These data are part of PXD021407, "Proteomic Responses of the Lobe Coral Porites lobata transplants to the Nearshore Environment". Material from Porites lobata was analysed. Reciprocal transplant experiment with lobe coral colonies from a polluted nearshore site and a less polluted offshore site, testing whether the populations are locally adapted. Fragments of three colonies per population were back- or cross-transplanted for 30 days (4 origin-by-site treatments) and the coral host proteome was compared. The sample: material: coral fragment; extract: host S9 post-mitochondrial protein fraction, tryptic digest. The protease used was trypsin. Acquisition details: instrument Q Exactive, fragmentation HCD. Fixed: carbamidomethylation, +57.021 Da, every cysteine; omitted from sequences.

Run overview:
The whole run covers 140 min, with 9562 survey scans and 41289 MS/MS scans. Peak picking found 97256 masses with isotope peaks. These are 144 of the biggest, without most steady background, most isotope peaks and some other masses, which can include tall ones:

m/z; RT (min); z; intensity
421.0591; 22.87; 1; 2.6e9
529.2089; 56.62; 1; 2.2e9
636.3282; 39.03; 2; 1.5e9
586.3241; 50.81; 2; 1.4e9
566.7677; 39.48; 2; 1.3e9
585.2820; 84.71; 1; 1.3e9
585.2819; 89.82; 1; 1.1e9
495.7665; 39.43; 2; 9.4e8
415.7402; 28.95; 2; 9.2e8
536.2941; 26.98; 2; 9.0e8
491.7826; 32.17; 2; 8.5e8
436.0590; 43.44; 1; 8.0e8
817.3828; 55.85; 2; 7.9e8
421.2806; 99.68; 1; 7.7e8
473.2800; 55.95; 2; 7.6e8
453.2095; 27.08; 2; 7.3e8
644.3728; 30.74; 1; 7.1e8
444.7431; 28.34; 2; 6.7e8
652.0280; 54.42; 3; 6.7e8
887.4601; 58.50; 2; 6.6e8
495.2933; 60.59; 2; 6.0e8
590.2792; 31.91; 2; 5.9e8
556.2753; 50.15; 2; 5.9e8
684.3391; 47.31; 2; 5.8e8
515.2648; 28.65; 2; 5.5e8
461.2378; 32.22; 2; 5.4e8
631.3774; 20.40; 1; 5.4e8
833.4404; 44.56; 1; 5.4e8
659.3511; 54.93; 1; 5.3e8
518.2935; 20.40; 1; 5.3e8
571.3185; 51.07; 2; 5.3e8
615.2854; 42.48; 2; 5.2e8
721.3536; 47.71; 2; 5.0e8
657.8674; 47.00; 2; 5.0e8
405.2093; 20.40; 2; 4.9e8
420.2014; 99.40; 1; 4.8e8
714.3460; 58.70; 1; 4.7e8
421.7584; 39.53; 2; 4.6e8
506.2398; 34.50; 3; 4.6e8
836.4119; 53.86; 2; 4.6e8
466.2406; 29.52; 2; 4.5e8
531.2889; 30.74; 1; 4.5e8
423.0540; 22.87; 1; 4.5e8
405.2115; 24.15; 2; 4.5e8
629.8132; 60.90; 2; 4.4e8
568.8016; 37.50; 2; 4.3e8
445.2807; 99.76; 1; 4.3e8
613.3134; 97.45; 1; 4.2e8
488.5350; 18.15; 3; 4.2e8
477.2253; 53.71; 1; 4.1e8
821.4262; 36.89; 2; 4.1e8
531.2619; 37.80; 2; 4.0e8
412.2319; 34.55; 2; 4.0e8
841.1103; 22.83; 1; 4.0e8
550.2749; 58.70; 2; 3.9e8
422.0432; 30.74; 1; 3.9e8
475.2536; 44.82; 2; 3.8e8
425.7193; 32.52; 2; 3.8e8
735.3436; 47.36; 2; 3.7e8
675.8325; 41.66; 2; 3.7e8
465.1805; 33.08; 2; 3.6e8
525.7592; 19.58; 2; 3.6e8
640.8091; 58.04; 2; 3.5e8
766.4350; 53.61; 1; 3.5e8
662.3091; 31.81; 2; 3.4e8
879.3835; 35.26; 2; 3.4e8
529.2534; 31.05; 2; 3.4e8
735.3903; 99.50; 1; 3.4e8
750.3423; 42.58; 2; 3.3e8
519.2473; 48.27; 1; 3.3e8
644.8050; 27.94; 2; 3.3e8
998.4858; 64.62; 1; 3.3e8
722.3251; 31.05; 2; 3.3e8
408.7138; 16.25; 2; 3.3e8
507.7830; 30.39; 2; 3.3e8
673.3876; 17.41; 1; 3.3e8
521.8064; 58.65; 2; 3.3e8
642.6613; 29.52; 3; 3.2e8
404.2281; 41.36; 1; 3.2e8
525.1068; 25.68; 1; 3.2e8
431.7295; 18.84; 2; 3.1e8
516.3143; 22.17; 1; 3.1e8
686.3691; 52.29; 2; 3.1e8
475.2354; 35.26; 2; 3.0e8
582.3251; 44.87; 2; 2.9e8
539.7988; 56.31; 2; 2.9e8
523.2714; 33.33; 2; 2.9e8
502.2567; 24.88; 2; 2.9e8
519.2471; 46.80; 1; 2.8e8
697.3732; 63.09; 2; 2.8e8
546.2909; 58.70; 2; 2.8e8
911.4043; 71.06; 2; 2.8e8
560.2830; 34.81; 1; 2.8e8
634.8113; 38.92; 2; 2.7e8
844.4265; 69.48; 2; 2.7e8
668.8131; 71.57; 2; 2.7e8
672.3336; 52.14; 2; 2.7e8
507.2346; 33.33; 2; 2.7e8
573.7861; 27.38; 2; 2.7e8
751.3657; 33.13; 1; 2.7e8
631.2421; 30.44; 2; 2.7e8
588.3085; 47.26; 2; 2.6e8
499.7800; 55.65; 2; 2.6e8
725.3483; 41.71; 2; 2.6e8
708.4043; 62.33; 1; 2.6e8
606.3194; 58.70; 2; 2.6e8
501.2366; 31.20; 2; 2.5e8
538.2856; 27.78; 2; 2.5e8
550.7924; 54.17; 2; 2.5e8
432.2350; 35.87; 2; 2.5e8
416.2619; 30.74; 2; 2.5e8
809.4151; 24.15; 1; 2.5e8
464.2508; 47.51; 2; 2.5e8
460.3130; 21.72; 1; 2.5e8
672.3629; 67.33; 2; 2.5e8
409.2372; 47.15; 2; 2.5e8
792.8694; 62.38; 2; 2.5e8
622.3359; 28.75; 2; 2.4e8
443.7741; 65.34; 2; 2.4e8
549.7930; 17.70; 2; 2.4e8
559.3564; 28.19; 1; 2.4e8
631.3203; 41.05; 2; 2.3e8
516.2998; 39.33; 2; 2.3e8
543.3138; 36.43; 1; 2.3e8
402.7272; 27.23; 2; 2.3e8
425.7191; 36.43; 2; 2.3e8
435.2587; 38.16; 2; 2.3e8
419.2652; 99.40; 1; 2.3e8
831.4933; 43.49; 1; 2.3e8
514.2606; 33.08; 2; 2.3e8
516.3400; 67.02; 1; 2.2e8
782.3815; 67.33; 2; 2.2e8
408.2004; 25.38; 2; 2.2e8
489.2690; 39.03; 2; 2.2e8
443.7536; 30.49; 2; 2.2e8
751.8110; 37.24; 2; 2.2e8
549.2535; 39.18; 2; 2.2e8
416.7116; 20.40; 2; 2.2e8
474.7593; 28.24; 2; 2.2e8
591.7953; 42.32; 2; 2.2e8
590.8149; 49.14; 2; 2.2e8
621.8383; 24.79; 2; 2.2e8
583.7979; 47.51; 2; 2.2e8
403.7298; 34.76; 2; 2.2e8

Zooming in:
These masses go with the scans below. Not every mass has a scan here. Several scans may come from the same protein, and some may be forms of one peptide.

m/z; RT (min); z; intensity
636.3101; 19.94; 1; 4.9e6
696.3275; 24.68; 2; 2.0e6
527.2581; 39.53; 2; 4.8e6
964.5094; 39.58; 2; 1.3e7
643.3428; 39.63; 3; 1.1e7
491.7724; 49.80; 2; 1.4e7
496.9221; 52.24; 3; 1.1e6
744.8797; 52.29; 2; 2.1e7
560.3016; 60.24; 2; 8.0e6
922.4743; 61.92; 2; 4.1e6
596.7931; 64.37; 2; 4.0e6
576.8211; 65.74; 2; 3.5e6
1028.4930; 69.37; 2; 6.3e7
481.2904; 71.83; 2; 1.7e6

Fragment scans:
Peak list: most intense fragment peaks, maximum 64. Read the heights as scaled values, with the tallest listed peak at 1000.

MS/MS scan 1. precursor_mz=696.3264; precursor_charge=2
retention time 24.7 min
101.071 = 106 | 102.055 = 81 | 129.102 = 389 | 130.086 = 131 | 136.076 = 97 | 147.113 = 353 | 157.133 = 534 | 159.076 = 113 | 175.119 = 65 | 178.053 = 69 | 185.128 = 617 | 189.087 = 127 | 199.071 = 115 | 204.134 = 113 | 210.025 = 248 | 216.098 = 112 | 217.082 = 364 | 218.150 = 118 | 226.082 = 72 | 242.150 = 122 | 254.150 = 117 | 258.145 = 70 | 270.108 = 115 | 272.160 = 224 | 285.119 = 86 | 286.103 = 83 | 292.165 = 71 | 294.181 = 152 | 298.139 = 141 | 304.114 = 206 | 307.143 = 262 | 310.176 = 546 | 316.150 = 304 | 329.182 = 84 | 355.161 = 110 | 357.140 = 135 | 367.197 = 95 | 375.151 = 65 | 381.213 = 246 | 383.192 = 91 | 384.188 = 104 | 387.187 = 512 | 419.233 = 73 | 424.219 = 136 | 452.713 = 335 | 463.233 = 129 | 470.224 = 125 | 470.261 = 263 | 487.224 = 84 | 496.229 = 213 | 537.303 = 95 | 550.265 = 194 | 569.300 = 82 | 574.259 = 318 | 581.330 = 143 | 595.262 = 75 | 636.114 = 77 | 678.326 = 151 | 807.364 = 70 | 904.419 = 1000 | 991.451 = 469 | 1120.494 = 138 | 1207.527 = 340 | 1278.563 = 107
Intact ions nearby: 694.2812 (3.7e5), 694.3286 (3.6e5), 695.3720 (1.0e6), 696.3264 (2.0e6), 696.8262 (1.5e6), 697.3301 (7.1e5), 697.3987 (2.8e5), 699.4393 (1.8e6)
Sequences that fit:
- IASESPEQSGVCK (prob. 99%)
Annotated peaks: {"147.113": "y1 +K", "307.143": "y2 +C", "463.233": "y4 +GV", "550.265": "y5 +S", "678.326": "y6 +Q", "807.364": "y7 +E", "904.419": "y8 +P", "452.713": "y8++", "991.451": "y9 +S", "496.229": "y9++", "1120.494": "y10 +E", "1207.527": "y11 +S", "1278.563": "y12 +A", "185.128": "b2 +IA", "272.160": "b3 +S", "129.102": "y1-H2O", "130.086": "y1-NH3", "487.224": "y9-H2O++", "595.262": "y11-H2O++", "254.150": "b3-H2O", "383.192": "b4-H2O", "470.224": "b5-H2O", "157.133": "a2", "159.076": "internal AS", "189.087": "internal SE-CO", "199.071": "internal SE-H2O", "216.098": "internal QS", "217.082": "internal SE", "286.103": "internal SES-H2O", "304.114": "internal SES", "355.161": "internal PEQ", "375.151": "internal ASES", "101.071": "imm(Q)", "102.055": "imm(E)"}

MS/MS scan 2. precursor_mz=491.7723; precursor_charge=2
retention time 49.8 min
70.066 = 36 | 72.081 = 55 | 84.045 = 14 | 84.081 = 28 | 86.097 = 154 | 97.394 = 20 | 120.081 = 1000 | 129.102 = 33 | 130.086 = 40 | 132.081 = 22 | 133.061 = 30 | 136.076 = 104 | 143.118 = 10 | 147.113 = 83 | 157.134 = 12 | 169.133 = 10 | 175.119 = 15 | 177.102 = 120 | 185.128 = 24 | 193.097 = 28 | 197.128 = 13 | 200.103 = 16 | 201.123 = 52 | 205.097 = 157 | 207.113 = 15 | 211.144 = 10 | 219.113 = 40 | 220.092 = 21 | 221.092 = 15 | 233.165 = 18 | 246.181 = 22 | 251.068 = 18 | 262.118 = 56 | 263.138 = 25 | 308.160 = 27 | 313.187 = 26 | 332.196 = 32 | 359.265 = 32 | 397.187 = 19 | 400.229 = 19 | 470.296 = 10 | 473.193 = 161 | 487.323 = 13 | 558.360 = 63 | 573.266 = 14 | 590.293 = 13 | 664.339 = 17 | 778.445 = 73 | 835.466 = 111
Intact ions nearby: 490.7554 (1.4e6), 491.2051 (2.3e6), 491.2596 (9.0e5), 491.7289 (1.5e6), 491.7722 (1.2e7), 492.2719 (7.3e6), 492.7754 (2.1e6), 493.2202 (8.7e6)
Sequences that fit:
- FGGYAQLVK (prob. 99%)
Annotated peaks: {"147.113": "y1 +K", "246.181": "y2 +V", "359.265": "y3 +L", "487.323": "y4 +Q", "558.360": "y5 +A", "778.445": "y7 +GY", "835.466": "y8 +G", "205.097": "b2 +FG", "262.118": "b3 +G", "129.102": "y1-H2O", "130.086": "y1-NH3", "470.296": "y4-NH3", "177.102": "a2", "193.097": "internal GY-CO", "200.103": "internal AQ", "221.092": "internal GY", "313.187": "internal AQL", "72.081": "imm(V)", "84.045": "imm(Q-NH3)", "84.081": "imm(K-NH3)", "86.097": "imm(L/I)", "120.081": "imm(F)", "136.076": "imm(Y)"}

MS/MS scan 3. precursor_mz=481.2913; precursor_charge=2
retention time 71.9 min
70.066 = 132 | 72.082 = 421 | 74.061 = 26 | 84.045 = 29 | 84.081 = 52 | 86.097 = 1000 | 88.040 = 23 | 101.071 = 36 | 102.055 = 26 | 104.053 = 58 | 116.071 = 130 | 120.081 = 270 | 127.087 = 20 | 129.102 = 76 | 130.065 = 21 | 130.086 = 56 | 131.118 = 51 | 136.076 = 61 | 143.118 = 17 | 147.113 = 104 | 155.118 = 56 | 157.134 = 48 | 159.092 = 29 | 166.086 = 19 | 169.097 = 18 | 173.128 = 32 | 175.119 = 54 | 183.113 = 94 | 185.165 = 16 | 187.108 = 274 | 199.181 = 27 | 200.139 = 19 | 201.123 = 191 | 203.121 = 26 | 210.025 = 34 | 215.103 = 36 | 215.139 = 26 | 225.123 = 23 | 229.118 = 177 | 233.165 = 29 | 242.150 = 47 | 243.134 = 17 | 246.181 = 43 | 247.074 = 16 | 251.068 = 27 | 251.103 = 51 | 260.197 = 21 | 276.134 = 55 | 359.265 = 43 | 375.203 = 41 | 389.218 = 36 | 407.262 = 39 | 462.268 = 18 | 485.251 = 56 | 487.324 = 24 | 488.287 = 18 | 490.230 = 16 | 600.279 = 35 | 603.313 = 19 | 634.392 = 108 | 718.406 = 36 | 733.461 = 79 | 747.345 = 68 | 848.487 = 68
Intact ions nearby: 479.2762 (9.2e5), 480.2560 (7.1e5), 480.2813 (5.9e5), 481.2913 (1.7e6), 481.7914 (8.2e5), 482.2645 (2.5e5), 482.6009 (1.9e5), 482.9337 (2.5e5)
Sequences that fit:
- LDVFQLVK (prob. 99%)
Annotated peaks: {"147.113": "y1 +K", "246.181": "y2 +V", "359.265": "y3 +L", "487.324": "y4 +Q", "634.392": "y5 +F", "733.461": "y6 +V", "848.487": "y7 +D", "229.118": "b2 +LD", "603.313": "b5 +VFQ", "129.102": "y1-H2O", "130.086": "y1-NH3", "201.123": "a2", "187.108": "internal DV-CO", "215.103": "internal DV", "242.150": "internal QL", "276.134": "internal FQ", "375.203": "internal VFQ", "389.218": "internal FQL", "488.287": "internal VFQL", "490.230": "internal DVFQ", "72.082": "imm(V)", "84.045": "imm(Q-NH3)", "84.081": "imm(K-NH3)", "86.097": "imm(L/I)", "88.040": "imm(D)", "101.071": "imm(Q)", "120.081": "imm(F)"}

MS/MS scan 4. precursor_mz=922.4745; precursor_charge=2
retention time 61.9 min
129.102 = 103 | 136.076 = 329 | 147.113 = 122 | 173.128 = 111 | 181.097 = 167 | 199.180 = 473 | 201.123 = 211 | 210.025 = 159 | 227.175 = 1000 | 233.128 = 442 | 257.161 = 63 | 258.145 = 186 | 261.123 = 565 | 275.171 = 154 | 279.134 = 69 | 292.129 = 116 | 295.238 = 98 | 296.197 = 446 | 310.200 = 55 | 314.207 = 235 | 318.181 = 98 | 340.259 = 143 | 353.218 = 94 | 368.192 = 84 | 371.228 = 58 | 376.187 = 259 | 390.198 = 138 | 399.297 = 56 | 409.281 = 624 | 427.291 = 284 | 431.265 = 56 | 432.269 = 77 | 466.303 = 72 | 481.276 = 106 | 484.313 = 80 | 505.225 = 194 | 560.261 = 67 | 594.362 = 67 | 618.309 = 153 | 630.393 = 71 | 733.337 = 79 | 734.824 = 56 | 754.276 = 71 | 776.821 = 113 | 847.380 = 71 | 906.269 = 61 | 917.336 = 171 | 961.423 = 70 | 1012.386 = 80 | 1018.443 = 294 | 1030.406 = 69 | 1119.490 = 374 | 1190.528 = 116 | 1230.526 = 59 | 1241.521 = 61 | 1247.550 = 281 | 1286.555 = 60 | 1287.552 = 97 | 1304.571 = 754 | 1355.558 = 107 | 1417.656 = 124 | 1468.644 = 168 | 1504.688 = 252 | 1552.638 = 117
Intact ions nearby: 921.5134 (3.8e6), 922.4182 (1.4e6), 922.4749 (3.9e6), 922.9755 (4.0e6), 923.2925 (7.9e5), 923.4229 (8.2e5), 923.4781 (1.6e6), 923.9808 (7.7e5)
Sequences that fit:
- LLISLGGATGNNDLDDQK (prob. 99%)
Annotated peaks: {"147.113": "y1 +K", "275.171": "y2 +Q", "390.198": "y3 +D", "505.225": "y4 +D", "618.309": "y5 +L", "733.337": "y6 +D", "847.380": "y7 +N", "961.423": "y8 +N", "1018.443": "y9 +G", "1119.490": "y10 +T", "1190.528": "y11 +A", "1247.550": "y12 +G", "1304.571": "y13 +G", "1417.656": "y14 +L", "1504.688": "y15 +S", "227.175": "b2 +LL", "340.259": "b3 +I", "427.291": "b4 +S", "129.102": "y1-H2O", "257.161": "y2-H2O", "258.145": "y2-NH3", "1230.526": "y12-NH3", "1286.555": "y13-H2O", "1287.552": "y13-NH3", "409.281": "b4-H2O", "199.180": "a2", "399.297": "a4", "173.128": "internal IS-CO", "201.123": "internal IS", "296.197": "internal LIS-H2O", "314.207": "internal LIS", "371.228": "internal ISLG"}

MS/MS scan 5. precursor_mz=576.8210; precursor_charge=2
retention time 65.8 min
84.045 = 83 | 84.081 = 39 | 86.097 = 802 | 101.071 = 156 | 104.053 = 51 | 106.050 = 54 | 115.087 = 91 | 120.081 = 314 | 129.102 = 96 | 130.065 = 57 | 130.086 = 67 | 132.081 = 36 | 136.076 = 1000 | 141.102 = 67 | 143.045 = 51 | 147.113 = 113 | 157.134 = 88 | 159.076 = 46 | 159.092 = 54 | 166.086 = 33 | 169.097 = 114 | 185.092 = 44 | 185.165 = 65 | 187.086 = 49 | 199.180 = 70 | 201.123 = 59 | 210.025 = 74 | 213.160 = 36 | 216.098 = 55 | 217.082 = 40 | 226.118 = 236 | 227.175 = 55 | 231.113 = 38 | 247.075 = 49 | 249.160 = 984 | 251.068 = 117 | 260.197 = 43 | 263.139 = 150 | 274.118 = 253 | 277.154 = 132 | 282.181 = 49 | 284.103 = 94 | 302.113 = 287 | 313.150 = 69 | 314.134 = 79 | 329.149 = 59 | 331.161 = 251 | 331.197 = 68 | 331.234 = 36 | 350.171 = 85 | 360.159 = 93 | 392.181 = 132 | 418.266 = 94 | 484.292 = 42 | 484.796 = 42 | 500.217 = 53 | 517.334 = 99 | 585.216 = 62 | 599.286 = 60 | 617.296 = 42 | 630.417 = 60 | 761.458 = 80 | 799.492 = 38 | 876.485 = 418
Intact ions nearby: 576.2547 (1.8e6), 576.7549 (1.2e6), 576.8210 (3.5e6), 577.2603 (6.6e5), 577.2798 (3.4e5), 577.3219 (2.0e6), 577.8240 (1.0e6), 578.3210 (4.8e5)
Sequences that fit:
- YIDMIVSAIK (prob. 99%)
Annotated peaks: {"147.113": "y1 +K", "260.197": "y2 +I", "331.234": "y3 +A", "418.266": "y4 +S", "517.334": "y5 +V", "630.417": "y6 +I", "761.458": "y7 +M", "876.485": "y8 +D", "277.154": "b2 +YI", "392.181": "b3 +D", "129.102": "y1-H2O", "130.086": "y1-NH3", "249.160": "a2", "159.076": "internal SA", "185.165": "internal IV-CO", "213.160": "internal IV", "247.075": "internal DM", "360.159": "internal IDM", "84.081": "imm(K-NH3)", "86.097": "imm(L/I)", "104.053": "imm(M)", "136.076": "imm(Y)"}

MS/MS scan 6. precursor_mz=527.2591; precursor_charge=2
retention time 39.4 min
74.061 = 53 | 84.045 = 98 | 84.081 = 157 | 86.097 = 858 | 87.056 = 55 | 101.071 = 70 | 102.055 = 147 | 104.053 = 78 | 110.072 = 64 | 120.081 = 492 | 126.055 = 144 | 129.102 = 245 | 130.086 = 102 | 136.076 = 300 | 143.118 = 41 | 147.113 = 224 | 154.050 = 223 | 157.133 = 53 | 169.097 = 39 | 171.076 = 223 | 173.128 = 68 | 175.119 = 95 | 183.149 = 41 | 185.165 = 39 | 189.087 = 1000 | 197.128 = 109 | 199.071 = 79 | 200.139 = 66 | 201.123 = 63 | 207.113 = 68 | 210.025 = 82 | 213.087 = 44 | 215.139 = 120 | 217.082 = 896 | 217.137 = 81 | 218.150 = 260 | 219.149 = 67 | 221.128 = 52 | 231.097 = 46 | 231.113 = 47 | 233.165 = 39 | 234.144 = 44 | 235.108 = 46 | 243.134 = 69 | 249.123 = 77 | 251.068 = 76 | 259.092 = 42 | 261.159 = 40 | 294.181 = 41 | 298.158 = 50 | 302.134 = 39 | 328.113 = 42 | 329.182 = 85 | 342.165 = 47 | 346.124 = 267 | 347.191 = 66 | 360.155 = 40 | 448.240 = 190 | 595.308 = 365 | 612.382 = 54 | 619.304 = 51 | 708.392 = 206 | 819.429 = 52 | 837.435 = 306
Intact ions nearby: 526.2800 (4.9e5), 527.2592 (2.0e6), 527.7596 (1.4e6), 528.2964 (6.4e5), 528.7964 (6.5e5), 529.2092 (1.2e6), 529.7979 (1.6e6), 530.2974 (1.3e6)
Sequences that fit: none found

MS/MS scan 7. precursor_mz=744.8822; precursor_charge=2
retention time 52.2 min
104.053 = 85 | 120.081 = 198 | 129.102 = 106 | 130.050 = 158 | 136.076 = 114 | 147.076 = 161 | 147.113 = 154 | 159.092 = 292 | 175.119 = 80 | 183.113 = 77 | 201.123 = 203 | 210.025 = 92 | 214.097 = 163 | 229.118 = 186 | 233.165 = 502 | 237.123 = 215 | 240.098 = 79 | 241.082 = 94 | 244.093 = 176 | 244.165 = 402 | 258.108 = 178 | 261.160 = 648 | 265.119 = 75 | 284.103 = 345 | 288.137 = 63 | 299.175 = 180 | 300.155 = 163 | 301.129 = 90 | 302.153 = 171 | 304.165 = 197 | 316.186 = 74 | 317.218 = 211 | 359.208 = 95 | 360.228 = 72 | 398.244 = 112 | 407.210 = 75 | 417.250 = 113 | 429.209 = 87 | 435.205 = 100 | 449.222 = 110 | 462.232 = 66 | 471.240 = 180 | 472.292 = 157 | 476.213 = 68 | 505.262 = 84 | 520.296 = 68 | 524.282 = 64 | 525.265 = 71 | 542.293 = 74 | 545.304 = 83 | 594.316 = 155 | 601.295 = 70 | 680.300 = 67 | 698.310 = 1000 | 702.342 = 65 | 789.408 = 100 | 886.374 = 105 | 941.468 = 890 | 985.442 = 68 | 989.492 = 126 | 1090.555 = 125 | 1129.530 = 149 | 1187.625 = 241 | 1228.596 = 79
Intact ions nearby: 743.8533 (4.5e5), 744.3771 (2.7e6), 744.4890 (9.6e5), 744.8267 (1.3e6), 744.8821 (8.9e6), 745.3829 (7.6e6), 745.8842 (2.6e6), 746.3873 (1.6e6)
Sequences that fit:
- IFVGMPAATGGAGDPK (prob. 99%)
Annotated peaks: {"147.113": "y1 +K", "244.165": "y2 +P", "601.295": "y7", "702.342": "y8 +T", "941.468": "y11 +PAA", "471.240": "y11++", "1129.530": "y13 +GM", "1228.596": "y14 +V", "261.160": "b2 +IF", "360.228": "b3 +V", "417.250": "b4 +G", "129.102": "y1-H2O", "462.232": "y11-H2O++", "233.165": "a2", "244.093": "internal AGD", "288.137": "internal VGM", "304.165": "internal FVG", "435.205": "internal FVGM", "104.053": "imm(M)", "120.081": "imm(F)"}

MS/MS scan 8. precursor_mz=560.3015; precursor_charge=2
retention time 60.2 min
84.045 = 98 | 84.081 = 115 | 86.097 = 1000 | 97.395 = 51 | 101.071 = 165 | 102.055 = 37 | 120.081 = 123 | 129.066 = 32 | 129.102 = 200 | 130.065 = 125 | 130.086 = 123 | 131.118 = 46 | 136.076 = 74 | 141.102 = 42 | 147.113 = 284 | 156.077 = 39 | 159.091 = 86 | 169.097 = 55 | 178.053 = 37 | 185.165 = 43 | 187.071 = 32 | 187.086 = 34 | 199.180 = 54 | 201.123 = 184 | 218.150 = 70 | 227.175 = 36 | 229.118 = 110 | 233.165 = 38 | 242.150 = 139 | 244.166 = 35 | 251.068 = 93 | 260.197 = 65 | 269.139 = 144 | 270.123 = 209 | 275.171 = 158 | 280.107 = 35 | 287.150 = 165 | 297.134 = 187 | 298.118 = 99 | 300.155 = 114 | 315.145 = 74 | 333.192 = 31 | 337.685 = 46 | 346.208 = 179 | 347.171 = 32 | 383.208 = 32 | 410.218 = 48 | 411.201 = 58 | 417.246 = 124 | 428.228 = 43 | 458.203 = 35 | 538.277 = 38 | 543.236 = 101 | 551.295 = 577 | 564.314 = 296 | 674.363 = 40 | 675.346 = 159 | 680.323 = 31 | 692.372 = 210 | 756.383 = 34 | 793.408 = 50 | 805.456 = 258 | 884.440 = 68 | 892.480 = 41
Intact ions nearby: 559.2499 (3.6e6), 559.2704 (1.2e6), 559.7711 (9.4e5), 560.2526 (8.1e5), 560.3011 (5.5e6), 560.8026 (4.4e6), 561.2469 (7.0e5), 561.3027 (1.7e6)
Sequences that fit:
- QWLQFAAGAK (prob. 99%)
Annotated peaks: {"147.113": "y1 +K", "218.150": "y2 +A", "275.171": "y3 +G", "346.208": "y4 +A", "417.246": "y5 +A", "564.314": "y6 +F", "692.372": "y7 +Q", "805.456": "y8 +L", "315.145": "b2 +QW", "428.228": "b3 +L", "129.102": "y1-H2O", "130.086": "y1-NH3", "201.123": "y2-NH3", "675.346": "y7-NH3", "297.134": "b2-H2O", "298.118": "b2-NH3", "410.218": "b3-H2O", "411.201": "b3-NH3", "538.277": "b4-H2O", "756.383": "b6-H2O", "884.440": "b8-H2O", "101.071": "a1", "287.150": "a2", "551.295": "precursor-H2O++", "129.066": "internal AG", "242.150": "internal LQ", "347.171": "internal QFA", "84.045": "imm(Q-NH3)", "84.081": "imm(K-NH3)", "86.097": "imm(L/I)", "120.081": "imm(F)", "159.091": "imm(W)"}

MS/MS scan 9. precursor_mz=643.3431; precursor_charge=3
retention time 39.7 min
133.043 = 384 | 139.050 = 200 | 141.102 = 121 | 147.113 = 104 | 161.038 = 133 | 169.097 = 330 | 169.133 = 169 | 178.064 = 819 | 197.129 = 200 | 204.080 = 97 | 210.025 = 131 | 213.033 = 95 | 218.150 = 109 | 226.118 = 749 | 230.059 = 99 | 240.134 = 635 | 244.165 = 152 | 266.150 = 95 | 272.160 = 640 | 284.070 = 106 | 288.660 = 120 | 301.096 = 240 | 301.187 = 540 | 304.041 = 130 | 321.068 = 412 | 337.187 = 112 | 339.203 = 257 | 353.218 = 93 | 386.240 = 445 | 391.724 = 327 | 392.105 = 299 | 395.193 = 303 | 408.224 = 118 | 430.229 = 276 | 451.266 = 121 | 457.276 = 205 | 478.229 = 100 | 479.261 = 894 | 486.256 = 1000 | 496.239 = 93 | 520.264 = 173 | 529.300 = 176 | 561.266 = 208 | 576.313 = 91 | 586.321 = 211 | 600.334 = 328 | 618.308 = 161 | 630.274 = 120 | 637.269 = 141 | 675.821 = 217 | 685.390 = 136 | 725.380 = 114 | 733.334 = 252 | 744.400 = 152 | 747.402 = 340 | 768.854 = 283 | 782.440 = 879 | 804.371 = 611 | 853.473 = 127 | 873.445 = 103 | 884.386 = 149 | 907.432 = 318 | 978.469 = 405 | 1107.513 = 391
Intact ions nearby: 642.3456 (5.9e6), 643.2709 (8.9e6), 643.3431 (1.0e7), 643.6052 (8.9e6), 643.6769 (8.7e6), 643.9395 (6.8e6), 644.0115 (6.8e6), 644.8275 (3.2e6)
Sequences that fit:
- PAAPAAPPAETTAPVEAPAAK (prob. 99%)
Annotated peaks: {"147.113": "y1 +K", "218.150": "y2 +A", "386.240": "y4 +PA", "457.276": "y5 +A", "586.321": "y6 +E", "685.390": "y7 +V", "782.440": "y8 +P", "391.724": "y8++", "853.473": "y9 +A", "725.380": "y15++", "169.097": "b2 +PA", "240.134": "b3 +A", "337.187": "b4 +P", "408.224": "b5 +A", "479.261": "b6 +A", "576.313": "b7 +P", "744.400": "b9 +PA", "873.445": "b10 +E", "272.160": "y3-NH3", "141.102": "a2", "451.266": "a6", "266.150": "internal APP", "395.193": "internal PPAE", "496.239": "internal PPAET"}

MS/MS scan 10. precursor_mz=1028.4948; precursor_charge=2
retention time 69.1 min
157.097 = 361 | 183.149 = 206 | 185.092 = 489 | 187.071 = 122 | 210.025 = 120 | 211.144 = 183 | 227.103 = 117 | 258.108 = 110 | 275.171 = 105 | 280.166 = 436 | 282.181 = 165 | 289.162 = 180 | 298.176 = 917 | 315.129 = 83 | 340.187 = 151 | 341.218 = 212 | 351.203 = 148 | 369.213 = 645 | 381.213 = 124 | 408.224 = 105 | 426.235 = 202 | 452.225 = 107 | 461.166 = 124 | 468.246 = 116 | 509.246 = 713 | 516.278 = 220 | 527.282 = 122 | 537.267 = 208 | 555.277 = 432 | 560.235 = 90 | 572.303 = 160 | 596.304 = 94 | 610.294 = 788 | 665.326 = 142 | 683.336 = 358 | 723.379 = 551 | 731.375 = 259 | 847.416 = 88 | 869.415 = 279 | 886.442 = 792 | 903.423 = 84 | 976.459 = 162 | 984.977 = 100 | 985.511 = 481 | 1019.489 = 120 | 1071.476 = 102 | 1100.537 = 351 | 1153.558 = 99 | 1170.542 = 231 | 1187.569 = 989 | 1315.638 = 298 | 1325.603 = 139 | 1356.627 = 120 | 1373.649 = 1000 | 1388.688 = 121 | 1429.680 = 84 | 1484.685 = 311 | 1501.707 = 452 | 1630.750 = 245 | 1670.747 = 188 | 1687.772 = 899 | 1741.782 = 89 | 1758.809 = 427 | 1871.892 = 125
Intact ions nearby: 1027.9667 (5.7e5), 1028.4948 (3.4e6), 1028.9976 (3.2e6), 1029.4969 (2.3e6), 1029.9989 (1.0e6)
Sequences that fit:
- [Gln->pyro-Glu]-QYGEVLTEHIGDPNLMEK (prob. 40%)
- something unlisted (prob. 60%)
Annotated peaks: {"731.375": "y6", "461.166": "b4", "560.235": "b5 +V", "1153.558": "b10", "1325.603": "b12 +GD", "683.336": "y12-H2O++", "1019.489": "precursor-H2O++"}

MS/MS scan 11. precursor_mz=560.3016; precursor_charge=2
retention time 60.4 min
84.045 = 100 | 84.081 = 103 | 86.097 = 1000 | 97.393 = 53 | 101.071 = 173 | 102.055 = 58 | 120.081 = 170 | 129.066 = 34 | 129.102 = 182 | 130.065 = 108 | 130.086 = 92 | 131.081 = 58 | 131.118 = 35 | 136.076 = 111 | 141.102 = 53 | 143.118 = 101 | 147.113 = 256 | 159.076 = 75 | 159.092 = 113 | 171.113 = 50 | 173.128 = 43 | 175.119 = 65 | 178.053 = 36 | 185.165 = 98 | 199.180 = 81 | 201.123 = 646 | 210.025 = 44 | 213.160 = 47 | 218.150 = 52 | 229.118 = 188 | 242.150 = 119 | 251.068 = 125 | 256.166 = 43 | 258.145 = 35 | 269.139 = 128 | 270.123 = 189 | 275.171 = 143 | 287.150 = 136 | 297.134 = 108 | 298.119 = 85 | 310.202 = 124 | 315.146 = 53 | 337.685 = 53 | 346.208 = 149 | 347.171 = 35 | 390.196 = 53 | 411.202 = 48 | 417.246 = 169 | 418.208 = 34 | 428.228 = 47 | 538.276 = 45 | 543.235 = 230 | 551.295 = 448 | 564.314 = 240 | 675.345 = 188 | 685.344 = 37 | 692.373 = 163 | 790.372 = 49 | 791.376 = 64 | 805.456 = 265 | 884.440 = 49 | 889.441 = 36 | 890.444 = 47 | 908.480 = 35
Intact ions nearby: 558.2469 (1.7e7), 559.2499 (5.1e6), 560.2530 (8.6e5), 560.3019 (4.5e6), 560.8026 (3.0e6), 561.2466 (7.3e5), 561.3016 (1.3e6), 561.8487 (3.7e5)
Same precursor as scan 8 and at about the same time. The peaks in common include scan 8's y1, y2, y3, y4, y5, y6, y7 and y8.
Sequences that fit:
- QWLQFAAGAK (prob. 99%)
Annotated peaks: {"147.113": "y1 +K", "218.150": "y2 +A", "275.171": "y3 +G", "346.208": "y4 +A", "417.246": "y5 +A", "564.314": "y6 +F", "692.373": "y7 +Q", "805.456": "y8 +L", "315.146": "b2 +QW", "428.228": "b3 +L", "129.102": "y1-H2O", "130.086": "y1-NH3", "201.123": "y2-NH3", "258.145": "y3-NH3", "675.345": "y7-NH3", "297.134": "b2-H2O", "298.119": "b2-NH3", "411.202": "b3-NH3", "538.276": "b4-H2O", "685.344": "b5-H2O", "884.440": "b8-H2O", "101.071": "a1", "287.150": "a2", "551.295": "precursor-H2O++", "129.066": "internal AG", "242.150": "internal LQ", "347.171": "internal QFA", "418.208": "internal QFAA", "84.045": "imm(Q-NH3)", "84.081": "imm(K-NH3)", "86.097": "imm(L/I)", "120.081": "imm(F)", "159.092": "imm(W)"}

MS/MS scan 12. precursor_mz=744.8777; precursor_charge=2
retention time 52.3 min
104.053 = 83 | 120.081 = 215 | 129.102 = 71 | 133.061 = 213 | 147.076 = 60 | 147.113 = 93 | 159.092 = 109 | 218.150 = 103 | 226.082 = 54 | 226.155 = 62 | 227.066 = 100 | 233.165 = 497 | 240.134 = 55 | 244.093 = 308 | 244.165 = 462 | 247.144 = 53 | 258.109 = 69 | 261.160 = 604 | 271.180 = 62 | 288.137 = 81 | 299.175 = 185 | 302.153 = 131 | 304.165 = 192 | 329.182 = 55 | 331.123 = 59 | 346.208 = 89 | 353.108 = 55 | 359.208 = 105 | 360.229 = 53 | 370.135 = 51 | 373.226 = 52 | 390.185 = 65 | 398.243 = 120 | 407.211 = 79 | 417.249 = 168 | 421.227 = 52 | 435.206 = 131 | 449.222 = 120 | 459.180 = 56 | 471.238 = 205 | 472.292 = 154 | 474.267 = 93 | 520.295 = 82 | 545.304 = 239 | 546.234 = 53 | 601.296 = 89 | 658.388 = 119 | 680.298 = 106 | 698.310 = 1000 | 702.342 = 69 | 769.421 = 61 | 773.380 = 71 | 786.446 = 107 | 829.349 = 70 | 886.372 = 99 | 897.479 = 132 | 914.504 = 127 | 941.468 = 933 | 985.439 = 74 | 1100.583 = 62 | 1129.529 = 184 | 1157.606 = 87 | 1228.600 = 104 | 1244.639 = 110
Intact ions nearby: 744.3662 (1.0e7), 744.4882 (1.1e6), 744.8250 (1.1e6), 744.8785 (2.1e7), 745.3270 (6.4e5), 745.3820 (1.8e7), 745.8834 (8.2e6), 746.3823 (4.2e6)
Same precursor as scan 7 and at about the same time. Recurring here: scan 7's y1, y2, y7, y8, y11, y11++, y13 and y14.
Sequences that fit:
- IFVGMPAATGGAGDPK (prob. 99%)
Annotated peaks: {"147.113": "y1 +K", "244.165": "y2 +P", "601.296": "y7", "702.342": "y8 +T", "773.380": "y9 +A", "941.468": "y11 +PA", "471.238": "y11++", "1129.529": "y13 +GM", "1228.600": "y14 +V", "261.160": "b2 +IF", "360.229": "b3 +V", "417.249": "b4 +G", "129.102": "y1-H2O", "226.155": "y2-H2O", "233.165": "a2", "240.134": "internal PAA", "244.093": "internal AGD", "247.144": "internal FV", "288.137": "internal VGM", "304.165": "internal FVG", "435.206": "internal FVGM", "104.053": "imm(M)", "120.081": "imm(F)"}

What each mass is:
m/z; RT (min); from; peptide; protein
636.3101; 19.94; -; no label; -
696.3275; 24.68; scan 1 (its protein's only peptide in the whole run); IASESPEQSGVCK; CSD domain-containing protein (A0ABN8P7S9) (rests on one peptide)
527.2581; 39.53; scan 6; no label; -
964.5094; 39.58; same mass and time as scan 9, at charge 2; PAAPAAPPAETTAPVEAPAAK; H15 domain-containing protein (A0ABN8QEY8)
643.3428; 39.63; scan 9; PAAPAAPPAETTAPVEAPAAK; H15 domain-containing protein (A0ABN8QEY8)
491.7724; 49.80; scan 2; FGGYAQLVK; chitinase (A0ABN8MWK7)
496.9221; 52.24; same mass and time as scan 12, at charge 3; IFVGMPAATGGAGDPK; chitinase (A0ABN8MWK7)
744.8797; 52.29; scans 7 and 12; IFVGMPAATGGAGDPK; chitinase (A0ABN8MWK7)
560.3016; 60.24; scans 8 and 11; QWLQFAAGAK; chitinase (A0ABN8MWK7)
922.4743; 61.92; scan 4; LLISLGGATGNNDLDDQK; chitinase (A0ABN8MWK7)
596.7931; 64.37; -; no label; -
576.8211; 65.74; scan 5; YIDMIVSAIK; H15 domain-containing protein (A0ABN8QEY8)
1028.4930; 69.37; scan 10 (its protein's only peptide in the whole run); [Gln->pyro-Glu]-QYGEVLTEHIGDPNLMEK (only a guess); Putative 2'-deoxynucleoside 5'-phosphate N-hydrolase 1 (A0ABN8QV23), if the peptide is right (rests on one peptide)
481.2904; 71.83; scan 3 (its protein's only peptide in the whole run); LDVFQLVK; gamma-glutamylcyclotransferase (A0ABN8QZQ1) (rests on one peptide)

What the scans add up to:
- Scans 2, 4, 7, 8, 11 and 12: 4 peptides of chitinase (PLOB_00035550, A0ABN8MWK7). These scans cover residues 102-119, 160-168, 238-247 and 266-281 of its 494 residues.
- Scans 5 and 9: 2 peptides of H15 domain-containing protein (PLOB_00005534, A0ABN8QEY8). These scans cover residues 11-20 and 124-144 of its 186 residues.